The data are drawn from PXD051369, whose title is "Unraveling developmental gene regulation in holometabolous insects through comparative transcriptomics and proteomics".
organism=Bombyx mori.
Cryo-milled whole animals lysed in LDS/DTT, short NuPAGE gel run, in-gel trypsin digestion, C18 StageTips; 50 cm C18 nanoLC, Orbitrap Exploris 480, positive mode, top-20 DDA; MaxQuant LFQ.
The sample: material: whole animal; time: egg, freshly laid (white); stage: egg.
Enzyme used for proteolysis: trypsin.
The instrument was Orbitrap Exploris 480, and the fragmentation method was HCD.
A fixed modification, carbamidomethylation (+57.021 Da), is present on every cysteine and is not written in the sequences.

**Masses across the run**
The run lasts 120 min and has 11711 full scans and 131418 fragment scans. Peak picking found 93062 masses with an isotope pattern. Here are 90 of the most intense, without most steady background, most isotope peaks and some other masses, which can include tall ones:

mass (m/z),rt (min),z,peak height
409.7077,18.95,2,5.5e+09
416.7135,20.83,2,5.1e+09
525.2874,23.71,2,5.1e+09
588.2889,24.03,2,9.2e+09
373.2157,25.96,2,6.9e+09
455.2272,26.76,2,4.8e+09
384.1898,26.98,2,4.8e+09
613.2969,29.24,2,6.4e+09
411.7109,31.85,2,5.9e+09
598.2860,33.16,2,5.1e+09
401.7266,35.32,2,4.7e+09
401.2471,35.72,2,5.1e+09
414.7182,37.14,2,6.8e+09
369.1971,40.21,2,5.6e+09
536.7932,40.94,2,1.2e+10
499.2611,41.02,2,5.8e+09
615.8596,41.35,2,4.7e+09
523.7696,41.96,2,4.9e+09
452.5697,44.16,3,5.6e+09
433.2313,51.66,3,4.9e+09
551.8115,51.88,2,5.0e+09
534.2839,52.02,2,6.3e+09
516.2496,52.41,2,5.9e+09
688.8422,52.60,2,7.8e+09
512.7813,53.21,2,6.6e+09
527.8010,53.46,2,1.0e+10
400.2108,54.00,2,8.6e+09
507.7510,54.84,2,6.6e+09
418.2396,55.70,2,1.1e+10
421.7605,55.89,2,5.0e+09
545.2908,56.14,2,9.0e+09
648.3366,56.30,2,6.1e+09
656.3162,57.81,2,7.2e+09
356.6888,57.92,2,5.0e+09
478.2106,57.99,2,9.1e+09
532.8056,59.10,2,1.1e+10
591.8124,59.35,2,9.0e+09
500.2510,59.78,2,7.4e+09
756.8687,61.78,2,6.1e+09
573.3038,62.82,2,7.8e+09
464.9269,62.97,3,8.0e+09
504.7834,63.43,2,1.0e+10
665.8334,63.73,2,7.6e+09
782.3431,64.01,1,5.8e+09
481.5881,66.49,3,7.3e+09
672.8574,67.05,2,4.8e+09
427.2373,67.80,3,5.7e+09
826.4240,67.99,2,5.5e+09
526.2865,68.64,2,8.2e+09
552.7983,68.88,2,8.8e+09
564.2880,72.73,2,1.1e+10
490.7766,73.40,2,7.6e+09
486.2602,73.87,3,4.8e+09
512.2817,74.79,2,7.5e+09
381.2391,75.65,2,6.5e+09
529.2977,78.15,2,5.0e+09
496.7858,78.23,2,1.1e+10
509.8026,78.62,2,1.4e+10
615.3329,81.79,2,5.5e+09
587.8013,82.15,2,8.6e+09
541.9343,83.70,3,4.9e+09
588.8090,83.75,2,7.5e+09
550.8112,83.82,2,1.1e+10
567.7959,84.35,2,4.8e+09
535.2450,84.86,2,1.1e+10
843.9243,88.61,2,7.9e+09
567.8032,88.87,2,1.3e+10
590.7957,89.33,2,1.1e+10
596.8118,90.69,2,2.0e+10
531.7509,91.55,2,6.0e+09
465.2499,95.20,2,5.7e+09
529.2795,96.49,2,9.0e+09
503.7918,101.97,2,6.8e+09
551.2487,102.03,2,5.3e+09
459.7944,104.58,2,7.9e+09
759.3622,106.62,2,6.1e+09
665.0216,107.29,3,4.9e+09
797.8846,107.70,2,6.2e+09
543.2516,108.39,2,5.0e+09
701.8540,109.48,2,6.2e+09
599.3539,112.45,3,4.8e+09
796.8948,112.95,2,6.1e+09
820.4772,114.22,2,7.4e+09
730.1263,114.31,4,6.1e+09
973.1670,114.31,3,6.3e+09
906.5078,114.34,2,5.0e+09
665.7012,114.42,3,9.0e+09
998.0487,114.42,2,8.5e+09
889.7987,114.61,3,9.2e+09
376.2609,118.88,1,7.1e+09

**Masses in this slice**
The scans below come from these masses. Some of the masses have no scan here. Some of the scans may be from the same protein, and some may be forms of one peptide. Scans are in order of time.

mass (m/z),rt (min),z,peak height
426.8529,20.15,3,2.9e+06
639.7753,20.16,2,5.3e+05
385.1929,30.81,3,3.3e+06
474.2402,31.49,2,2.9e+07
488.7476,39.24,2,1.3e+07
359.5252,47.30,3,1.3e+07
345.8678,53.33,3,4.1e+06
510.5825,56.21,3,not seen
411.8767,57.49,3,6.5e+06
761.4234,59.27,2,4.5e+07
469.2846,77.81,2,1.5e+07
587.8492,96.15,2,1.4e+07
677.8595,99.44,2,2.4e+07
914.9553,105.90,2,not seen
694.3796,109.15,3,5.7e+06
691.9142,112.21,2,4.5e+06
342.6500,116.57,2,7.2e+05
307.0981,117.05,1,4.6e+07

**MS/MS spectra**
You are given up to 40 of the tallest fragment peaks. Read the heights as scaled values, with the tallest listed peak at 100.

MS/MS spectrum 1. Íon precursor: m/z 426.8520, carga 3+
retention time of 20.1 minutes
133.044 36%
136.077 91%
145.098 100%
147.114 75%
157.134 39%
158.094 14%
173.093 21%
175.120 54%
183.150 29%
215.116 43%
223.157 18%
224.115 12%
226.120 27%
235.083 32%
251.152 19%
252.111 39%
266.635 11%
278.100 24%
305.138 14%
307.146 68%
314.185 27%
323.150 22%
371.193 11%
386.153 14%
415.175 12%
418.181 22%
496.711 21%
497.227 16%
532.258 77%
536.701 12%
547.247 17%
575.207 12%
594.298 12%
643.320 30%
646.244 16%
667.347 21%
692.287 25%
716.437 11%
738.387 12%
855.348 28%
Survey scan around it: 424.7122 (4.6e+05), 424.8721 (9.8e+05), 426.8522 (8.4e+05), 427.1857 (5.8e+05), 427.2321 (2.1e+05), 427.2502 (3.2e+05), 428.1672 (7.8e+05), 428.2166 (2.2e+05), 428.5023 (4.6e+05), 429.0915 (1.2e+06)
Ions assigned: 133.044 -> imm(C(cam)), 136.077 -> imm(Y), 145.098 -> a2, 147.114 -> y1, 173.093 -> b2, 224.115 -> internal-NH-CO, 226.120 -> internal-PQ, 252.111 -> internal-NH, 266.635 -> y4++, 307.146 -> y2, 323.150 -> internal-ANH, 386.153 -> internal-CPQ, 415.175 -> internal-NHY, 418.181 -> y3-NH3, 496.711 -> y7++, 532.258 -> y4, 575.207 -> internal-NHYC, 692.287 -> y5, 855.348 -> y6
Rank 1: TANHYCPQCK
Posterior probability: 99%

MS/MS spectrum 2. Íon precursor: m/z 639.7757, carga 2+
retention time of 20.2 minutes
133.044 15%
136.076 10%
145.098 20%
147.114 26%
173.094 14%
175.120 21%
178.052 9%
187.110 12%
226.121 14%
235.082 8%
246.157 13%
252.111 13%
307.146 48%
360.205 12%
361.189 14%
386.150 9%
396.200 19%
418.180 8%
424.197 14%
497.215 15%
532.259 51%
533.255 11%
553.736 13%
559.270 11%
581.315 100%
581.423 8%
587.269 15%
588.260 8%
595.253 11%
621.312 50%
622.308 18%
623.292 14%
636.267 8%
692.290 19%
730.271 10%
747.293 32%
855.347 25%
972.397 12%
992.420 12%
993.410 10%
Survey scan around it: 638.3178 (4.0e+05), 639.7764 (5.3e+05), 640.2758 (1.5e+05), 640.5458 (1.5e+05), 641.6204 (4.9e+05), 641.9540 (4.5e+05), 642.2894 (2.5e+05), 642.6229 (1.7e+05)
The same neutral mass as scan 1, in a different charge state and at about the same time. The peaks in common include scan 1's b2, y1, y2, y4, y5 and y6.
Ions assigned: 133.044 -> imm(C(cam)), 136.076 -> imm(Y), 145.098 -> a2, 147.114 -> y1, 173.094 -> b2, 226.121 -> internal-PQ, 252.111 -> internal-NH, 307.146 -> y2, 386.150 -> internal-CPQ, 396.200 -> a4, 418.180 -> y3-NH3, 424.197 -> b4, 532.259 -> y4, 553.736 -> y8++, 559.270 -> a5, 587.269 -> b5, 692.290 -> y5, 730.271 -> b6-NH3, 747.293 -> b6, 855.347 -> y6, 972.397 -> b8, 992.420 -> y7
Rank 1: TANHYCPQCK
Posterior probability: 99%

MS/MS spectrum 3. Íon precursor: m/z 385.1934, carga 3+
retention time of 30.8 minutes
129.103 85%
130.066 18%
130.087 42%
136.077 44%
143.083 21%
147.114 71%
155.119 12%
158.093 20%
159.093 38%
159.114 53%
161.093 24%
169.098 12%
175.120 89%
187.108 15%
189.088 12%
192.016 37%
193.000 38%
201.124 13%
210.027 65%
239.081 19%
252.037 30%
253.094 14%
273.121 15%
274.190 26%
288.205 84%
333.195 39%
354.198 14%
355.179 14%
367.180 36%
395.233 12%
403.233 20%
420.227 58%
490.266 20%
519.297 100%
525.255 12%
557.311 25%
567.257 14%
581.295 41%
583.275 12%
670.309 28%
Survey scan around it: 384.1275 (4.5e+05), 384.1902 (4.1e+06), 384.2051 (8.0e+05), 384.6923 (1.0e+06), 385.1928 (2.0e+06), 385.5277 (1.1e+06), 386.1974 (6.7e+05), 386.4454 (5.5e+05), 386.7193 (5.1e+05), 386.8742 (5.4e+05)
Ions assigned: 158.093 -> y1-NH3, 175.120 -> y1, 201.124 -> a2, 288.205 -> y2, 403.233 -> y3, 490.266 -> y4, 567.257 -> b5
Rank 1: LDHSNPSDLR
Posterior probability: 99%

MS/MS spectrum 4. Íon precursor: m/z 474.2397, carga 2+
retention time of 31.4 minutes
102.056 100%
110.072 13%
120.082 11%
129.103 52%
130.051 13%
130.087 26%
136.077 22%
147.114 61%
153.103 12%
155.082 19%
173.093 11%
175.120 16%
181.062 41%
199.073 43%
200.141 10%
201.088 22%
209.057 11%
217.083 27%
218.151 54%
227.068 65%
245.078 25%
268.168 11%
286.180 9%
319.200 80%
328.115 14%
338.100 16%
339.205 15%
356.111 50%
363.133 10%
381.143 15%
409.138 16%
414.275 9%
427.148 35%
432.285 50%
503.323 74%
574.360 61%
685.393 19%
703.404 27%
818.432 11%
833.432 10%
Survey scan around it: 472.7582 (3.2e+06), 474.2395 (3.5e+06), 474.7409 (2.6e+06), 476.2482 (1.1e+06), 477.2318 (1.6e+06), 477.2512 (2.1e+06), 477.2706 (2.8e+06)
Ions assigned: 102.056 -> a1, 129.103 -> y1-H2O, 130.087 -> y1-NH3, 147.114 -> y1, 155.082 -> internal-TA-H2O, 173.093 -> internal-TA, 200.141 -> y2-H2O, 201.088 -> internal-EA, 217.083 -> a2, 218.151 -> y2, 227.068 -> b2-H2O, 245.078 -> b2, 268.168 -> internal-ALT-H2O, 286.180 -> internal-ALT, 319.200 -> y3, 356.111 -> b3-H2O, 414.275 -> y4-H2O, 427.148 -> b4-H2O, 432.285 -> y4, 503.323 -> y5, 574.360 -> y6, 685.393 -> y7-H2O, 703.404 -> y7, 818.432 -> y8
Rank 1: EDEAALTAK
Posterior probability: 99%

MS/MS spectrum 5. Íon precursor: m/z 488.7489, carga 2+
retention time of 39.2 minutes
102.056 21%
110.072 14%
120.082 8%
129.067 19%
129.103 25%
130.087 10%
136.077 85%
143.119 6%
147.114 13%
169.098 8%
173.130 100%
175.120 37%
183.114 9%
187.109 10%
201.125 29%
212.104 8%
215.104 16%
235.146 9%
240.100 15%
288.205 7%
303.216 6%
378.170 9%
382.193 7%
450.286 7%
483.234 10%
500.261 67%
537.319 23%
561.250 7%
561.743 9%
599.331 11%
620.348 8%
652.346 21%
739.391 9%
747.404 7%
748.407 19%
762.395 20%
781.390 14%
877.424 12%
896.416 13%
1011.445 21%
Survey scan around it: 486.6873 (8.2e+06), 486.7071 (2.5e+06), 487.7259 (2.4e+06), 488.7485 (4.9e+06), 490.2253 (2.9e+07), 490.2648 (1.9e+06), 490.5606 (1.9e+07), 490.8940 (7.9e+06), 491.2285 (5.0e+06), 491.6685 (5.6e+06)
Ions assigned: 136.077 -> imm(Y), 175.120 -> y1, 187.109 -> a2, 215.104 -> b2, 378.170 -> b3, 483.234 -> y4-NH3, 500.261 -> y4, 599.331 -> y5, 762.395 -> y6, 877.424 -> y7
Rank 1: VDYVPNNR
Posterior probability: 99%

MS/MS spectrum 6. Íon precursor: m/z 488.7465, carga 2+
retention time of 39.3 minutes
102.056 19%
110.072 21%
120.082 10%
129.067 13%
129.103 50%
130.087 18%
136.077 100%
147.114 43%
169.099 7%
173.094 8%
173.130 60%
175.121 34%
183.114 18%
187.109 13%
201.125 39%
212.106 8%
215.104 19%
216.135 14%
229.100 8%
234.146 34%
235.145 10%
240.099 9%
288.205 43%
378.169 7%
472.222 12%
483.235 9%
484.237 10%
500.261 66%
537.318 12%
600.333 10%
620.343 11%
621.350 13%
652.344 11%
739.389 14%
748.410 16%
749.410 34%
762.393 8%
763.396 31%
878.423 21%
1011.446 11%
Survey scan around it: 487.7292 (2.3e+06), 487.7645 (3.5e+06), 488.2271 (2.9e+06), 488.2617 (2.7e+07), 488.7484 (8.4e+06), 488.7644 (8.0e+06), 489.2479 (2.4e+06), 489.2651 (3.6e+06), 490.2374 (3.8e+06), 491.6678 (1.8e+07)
The same precursor as scan 5 and at about the same time. The peaks in common include scan 5's b2, b3, y1, y4 and y6.
Ions assigned: 136.077 -> imm(Y), 175.121 -> y1, 187.109 -> a2, 215.104 -> b2, 378.169 -> b3, 483.235 -> y4-NH3, 500.261 -> y4, 762.393 -> y6
Rank 1: VDYVPNNR
Posterior probability: 98%

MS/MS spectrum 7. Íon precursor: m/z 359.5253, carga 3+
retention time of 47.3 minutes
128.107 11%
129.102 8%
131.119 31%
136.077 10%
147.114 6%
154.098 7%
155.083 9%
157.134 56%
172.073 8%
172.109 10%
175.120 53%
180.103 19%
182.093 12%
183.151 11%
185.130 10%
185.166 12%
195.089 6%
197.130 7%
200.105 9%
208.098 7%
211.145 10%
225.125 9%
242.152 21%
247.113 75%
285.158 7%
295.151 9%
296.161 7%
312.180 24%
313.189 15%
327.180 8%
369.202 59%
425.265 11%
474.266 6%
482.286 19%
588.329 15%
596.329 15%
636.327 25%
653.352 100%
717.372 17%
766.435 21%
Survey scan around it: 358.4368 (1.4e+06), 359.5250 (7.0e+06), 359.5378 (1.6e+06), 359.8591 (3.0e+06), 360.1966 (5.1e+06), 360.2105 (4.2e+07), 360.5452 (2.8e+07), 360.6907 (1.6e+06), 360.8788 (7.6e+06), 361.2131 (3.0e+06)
Ions assigned: 136.077 -> imm(Y), 175.120 -> y1, 185.166 -> a2, 295.151 -> y2-NH3, 312.180 -> y2, 425.265 -> y3, 588.329 -> y4, 717.372 -> y5
Rank 1: VLM[Oxidation]EYIHR
Posterior probability: 99%

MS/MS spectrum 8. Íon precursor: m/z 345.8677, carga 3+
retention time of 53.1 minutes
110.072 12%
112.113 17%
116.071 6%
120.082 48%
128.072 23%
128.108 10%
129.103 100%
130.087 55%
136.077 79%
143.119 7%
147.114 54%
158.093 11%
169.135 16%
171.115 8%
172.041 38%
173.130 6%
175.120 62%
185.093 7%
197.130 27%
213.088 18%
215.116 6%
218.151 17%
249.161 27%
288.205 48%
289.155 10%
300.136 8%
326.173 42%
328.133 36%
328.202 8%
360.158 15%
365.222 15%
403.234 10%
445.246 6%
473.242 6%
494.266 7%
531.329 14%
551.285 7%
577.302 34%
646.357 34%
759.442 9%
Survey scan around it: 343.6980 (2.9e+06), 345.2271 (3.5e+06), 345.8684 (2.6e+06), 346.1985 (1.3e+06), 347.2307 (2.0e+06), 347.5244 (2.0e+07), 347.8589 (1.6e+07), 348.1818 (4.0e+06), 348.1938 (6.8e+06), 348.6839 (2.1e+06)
Ions assigned: 136.077 -> imm(Y), 158.093 -> y1-NH3, 175.120 -> y1, 249.161 -> a2, 288.205 -> y2, 403.234 -> y3, 531.329 -> y4, 646.357 -> y5, 759.442 -> y6
Rank 1: IYLDKDLR
Posterior probability: 99%

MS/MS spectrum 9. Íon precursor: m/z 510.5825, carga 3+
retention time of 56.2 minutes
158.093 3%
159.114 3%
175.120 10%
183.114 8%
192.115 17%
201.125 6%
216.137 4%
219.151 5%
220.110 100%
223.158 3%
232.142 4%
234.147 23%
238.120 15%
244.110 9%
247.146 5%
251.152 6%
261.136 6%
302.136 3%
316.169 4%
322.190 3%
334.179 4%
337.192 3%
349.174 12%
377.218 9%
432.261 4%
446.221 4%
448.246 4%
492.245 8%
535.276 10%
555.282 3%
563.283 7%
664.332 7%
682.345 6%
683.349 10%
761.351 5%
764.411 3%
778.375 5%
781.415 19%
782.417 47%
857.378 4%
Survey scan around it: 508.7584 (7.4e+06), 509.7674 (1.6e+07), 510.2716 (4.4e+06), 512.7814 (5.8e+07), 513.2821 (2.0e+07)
Ions assigned: nothing assigned
Rank 1: not identified

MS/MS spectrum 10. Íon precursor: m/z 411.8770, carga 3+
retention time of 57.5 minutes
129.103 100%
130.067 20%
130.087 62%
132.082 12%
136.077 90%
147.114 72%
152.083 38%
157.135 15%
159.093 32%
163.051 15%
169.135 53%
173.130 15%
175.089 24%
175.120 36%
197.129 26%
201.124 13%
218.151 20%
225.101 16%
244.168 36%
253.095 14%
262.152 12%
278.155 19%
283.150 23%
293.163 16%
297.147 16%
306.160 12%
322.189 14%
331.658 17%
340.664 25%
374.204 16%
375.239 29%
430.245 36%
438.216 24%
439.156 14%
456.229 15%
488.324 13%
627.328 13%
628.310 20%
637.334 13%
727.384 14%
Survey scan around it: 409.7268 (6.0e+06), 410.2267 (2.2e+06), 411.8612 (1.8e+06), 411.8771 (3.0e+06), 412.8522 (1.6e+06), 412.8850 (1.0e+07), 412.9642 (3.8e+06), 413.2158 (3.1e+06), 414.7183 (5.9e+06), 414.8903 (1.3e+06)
Ions assigned: 129.103 -> y1-H2O, 130.087 -> y1-NH3, 136.077 -> imm(Y), 147.114 -> y1, 152.083 -> a1, 278.155 -> y2, 293.163 -> b2, 297.147 -> b4++, 331.658 -> b5-H2O++, 340.664 -> b5++, 438.216 -> b3-H2O, 456.229 -> b3
Rank 1: [Acetyl]-HLYHSLYMK
Posterior probability: 60%
Other contenders: another sequence or form (40%)

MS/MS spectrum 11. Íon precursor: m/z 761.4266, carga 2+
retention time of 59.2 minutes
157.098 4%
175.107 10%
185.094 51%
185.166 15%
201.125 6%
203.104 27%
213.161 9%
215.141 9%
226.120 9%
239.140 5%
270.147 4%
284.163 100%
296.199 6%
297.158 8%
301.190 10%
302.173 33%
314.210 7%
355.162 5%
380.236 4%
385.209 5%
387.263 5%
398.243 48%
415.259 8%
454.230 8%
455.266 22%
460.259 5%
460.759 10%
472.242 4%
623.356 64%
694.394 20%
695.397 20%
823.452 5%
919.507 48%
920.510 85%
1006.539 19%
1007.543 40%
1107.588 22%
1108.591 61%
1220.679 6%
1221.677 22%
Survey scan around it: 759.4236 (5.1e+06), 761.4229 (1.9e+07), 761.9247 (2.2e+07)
Ions assigned: 175.107 -> a2, 185.094 -> b2-H2O, 185.166 -> internal-VI-CO, 201.125 -> internal-TV, 203.104 -> b2, 213.161 -> internal-VI, 215.141 -> internal-IT, 226.120 -> internal-PQ, 284.163 -> b3-H2O, 296.199 -> internal-TVI-H2O, 297.158 -> internal-PQA, 301.190 -> y3, 302.173 -> b3, 314.210 -> internal-TVI, 380.236 -> y4-H2O, 387.263 -> a4, 398.243 -> y4, 415.259 -> b4, 455.266 -> y5, 460.259 -> y10++, 623.356 -> y7, 694.394 -> y8, 919.507 -> y10, 1006.539 -> y11, 1107.588 -> y12, 1220.679 -> y13
Rank 1: TTVITSPQAPAGPPGK
Posterior probability: 90%

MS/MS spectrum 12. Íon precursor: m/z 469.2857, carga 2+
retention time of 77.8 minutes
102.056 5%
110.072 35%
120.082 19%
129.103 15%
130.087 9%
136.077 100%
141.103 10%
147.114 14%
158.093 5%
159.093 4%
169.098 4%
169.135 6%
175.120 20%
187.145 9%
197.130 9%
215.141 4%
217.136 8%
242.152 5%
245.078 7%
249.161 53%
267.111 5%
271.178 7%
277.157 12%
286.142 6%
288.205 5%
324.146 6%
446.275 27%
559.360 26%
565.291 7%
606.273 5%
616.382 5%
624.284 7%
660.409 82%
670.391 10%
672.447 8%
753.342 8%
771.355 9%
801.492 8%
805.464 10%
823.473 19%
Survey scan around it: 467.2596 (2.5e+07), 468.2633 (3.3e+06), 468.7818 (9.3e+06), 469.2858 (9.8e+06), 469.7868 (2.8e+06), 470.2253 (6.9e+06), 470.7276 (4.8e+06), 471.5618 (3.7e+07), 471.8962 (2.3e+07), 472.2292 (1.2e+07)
Ions assigned: 136.077 -> imm(Y), 158.093 -> y1-NH3, 175.120 -> y1, 187.145 -> internal-TL-CO, 197.130 -> internal-TL-H2O, 215.141 -> internal-TL, 249.161 -> a2, 271.178 -> y2-NH3, 277.157 -> b2, 288.205 -> y2, 446.275 -> y4, 559.360 -> y5, 660.409 -> y6, 805.464 -> y7-H2O, 823.473 -> y7
Rank 1: LYTLSALR via the M+1 peak
Posterior probability: 90%

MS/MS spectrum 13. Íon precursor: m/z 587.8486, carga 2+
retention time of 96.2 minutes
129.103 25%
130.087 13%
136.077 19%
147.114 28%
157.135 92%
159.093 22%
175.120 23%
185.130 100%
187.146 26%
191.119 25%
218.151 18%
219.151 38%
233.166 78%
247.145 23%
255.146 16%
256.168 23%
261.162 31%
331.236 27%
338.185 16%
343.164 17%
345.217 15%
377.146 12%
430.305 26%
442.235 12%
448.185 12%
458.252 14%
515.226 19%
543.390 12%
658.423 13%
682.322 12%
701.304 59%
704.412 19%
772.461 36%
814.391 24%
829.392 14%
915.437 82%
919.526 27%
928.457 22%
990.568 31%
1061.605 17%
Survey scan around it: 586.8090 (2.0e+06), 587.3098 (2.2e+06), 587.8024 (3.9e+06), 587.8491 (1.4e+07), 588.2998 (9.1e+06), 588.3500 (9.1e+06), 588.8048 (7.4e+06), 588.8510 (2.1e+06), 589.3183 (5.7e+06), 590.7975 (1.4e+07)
Ions assigned: 129.103 -> y1-H2O, 130.087 -> y1-NH3, 147.114 -> y1, 157.135 -> a2, 185.130 -> b2, 218.151 -> y2, 256.168 -> b3, 331.236 -> y3, 343.164 -> internal-NDI, 377.146 -> internal-FND, 430.305 -> y4, 442.235 -> internal-NDIV, 448.185 -> internal-AFND, 543.390 -> y5, 658.423 -> y6, 772.461 -> y7, 919.526 -> y8, 990.568 -> y9, 1061.605 -> y10
Rank 1: LAAFNDIVLAK
Posterior probability: 99%

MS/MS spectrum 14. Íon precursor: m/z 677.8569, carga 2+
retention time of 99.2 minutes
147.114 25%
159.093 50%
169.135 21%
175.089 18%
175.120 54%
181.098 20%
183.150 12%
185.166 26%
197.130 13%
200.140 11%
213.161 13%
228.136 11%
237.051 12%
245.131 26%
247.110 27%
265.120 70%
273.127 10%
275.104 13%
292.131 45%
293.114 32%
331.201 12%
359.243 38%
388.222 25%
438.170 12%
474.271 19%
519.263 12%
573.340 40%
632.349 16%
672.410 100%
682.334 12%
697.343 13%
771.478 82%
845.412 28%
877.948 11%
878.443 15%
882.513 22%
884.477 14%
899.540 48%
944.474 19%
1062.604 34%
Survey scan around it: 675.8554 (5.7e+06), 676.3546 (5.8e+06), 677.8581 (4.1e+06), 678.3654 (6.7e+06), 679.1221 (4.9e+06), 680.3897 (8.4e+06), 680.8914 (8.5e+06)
Ions assigned: 175.120 -> y1, 200.140 -> internal-QV-CO, 228.136 -> internal-QV, 265.120 -> a2, 275.104 -> b2-H2O, 292.131 -> internal-YQ, 293.114 -> b2, 359.243 -> y3, 438.170 -> b3-H2O, 474.271 -> y4, 573.340 -> y5, 672.410 -> y6, 771.478 -> y7, 882.513 -> y8-NH3, 899.540 -> y8, 1062.604 -> y9
Rank 1: EYYQVVVDALR
Posterior probability: 99%

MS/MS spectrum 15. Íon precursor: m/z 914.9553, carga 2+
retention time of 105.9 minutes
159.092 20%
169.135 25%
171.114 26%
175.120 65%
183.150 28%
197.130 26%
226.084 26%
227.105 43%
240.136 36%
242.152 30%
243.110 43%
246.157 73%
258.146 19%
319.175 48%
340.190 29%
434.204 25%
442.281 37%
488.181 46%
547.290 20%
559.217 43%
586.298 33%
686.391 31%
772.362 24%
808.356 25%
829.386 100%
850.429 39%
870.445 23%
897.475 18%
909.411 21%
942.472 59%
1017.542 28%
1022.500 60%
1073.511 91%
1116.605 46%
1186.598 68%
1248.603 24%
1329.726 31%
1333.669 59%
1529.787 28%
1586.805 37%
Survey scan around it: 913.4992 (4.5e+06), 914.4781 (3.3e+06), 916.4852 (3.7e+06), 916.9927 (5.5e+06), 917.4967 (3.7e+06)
Ions assigned: 169.135 -> internal-PV-CO, 171.114 -> internal-IG, 175.120 -> y1, 197.130 -> internal-PV, 226.084 -> b2-NH3, 243.110 -> b2, 246.157 -> y2, 586.298 -> y6, 772.362 -> y8, 829.386 -> y9, 942.472 -> y10, 1073.511 -> y11, 1186.598 -> y12, 1333.669 -> y13, 1529.787 -> y15, 1586.805 -> y16
Rank 1: NQGPVFLMIGGEGPADAR
Posterior probability: 99%

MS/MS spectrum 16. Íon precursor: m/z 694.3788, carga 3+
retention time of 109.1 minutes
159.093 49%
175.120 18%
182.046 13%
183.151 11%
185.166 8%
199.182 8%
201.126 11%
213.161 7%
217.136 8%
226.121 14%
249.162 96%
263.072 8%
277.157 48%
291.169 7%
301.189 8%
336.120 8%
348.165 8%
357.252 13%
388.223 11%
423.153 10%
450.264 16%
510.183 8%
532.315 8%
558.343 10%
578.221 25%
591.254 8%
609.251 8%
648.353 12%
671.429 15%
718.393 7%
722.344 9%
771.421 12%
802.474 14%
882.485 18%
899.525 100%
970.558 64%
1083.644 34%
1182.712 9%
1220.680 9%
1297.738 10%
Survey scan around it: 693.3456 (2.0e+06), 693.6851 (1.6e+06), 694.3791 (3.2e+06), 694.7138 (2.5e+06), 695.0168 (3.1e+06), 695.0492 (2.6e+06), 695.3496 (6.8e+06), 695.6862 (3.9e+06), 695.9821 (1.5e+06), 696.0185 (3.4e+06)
Ions assigned: 185.166 -> internal-VI-CO, 201.126 -> internal-LS, 213.161 -> internal-VI, 249.162 -> a2, 277.157 -> b2, 301.189 -> y3, 336.120 -> internal-GYD, 423.153 -> internal-SGYD, 450.264 -> y8++, 558.343 -> y5, 671.429 -> y6, 802.474 -> y7, 899.525 -> y8, 970.558 -> y9, 1083.644 -> y10, 1182.712 -> y11, 1297.738 -> y12
Rank 1: YLLSSGYDVIAPMLTRPGK
Posterior probability: 99%

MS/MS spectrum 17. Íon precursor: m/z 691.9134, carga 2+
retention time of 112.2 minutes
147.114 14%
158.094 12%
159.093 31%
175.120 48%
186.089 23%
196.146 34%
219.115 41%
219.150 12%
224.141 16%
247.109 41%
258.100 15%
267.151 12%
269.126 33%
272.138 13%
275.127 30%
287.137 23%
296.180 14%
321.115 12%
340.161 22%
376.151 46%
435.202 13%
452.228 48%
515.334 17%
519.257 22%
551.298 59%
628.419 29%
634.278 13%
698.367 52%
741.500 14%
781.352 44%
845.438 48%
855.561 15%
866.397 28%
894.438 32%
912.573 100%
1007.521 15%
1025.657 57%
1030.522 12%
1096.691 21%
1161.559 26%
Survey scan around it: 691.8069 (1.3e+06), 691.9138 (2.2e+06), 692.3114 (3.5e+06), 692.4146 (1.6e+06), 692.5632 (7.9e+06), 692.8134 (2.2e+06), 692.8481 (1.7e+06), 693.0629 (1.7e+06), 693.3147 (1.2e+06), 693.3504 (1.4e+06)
Ions assigned: 158.094 -> a2, 175.120 -> y1, 186.089 -> b2, 269.126 -> b3-H2O, 287.137 -> b3, 340.161 -> b4-H2O, 515.334 -> y4, 628.419 -> y5, 741.500 -> y6, 912.573 -> y8, 1025.657 -> y9, 1096.691 -> y10
Rank 1: ANTALGNILLNLR
Posterior probability: 99%
Likely also present: HHWYLEPSM[Oxidation]YESDVMFFVYNR/4 at m/z 692.31, with 275.127 -> b2, 452.228 -> y3, 551.298 -> y4, 698.367 -> y5, 845.438 -> y6, 866.397 -> b6

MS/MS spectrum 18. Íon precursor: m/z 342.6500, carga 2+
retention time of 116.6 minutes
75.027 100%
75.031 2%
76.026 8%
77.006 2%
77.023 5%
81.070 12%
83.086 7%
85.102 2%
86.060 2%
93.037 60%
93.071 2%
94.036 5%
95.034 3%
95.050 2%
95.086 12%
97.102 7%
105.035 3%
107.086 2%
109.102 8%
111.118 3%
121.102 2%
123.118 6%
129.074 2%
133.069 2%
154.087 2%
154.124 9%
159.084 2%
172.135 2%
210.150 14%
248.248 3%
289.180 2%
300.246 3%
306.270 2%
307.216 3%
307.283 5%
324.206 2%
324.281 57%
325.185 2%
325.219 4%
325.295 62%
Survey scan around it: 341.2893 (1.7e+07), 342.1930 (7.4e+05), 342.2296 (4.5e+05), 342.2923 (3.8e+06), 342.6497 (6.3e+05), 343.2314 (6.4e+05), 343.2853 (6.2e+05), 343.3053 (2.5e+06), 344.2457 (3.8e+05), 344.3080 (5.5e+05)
Ions assigned: nothing assigned
Rank 1: no reliable match

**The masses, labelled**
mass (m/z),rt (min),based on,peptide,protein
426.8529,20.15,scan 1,TANHYCPQCK,LITAF domain-containing protein (A0A8R2HMM2)
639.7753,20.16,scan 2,TANHYCPQCK,LITAF domain-containing protein (A0A8R2HMM2)
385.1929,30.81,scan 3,LDHSNPSDLR,Serine protease K12H4.7 (A0A8R2QY60)
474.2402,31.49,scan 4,EDEAALTAK,RpL19
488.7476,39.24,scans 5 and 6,VDYVPNNR,LITAF domain-containing protein (A0A8R2HMM2)
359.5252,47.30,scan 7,VLM[Oxidation]EYIHR,RpL19
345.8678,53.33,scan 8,IYLDKDLR,procollagen-lysine 5-dioxygenase (A0A8R2GBG6)
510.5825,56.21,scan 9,unknown,-
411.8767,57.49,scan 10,[Acetyl]-HLYHSLYMK (uncertain),"RpL19, if the peptide is right"
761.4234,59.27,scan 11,TTVITSPQAPAGPPGK,LITAF domain-containing protein (A0A8R2HMM2)
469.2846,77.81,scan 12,LYTLSALR via the M+1 peak,-
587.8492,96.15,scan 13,LAAFNDIVLAK,Serine protease K12H4.7 (A0A8R2QY60)
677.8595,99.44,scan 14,EYYQVVVDALR,Serine protease K12H4.7 (A0A8R2QY60)
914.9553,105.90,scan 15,NQGPVFLMIGGEGPADAR,Serine protease K12H4.7 (A0A8R2QY60)
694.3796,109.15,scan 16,YLLSSGYDVIAPMLTRPGK,procollagen-lysine 5-dioxygenase (A0A8R2GBG6)
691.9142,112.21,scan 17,ANTALGNILLNLR,RanBD1 domain-containing protein (A0A8R2C717)
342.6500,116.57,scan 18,unknown,-
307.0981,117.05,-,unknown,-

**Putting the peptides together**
- Scans 1, 2, 5, 6 and 11: 3 peptides of LITAF domain-containing protein (A0A8R2HMM2). These scans cover residues 92-107, 128-135 and 164-173 of its 182 residues.
- Scans 3, 13, 14 and 15: 4 peptides of Serine protease K12H4.7 (A0A8R2QY60). These scans cover residues 58-67, 84-101, 213-223 and 324-334 of its 496 residues.
- Scans 4 and 7: 2 peptides of Ribosomal protein L19 (RpL19, Q5UAR9). These scans cover residues 137-144 and 191-199 of its 200 residues. Scan 10 may belong here too.
- Scans 8 and 16: 2 peptides of procollagen-lysine 5-dioxygenase (A0A8R2GBG6). These scans cover residues 215-222 and 421-439 of its 755 residues.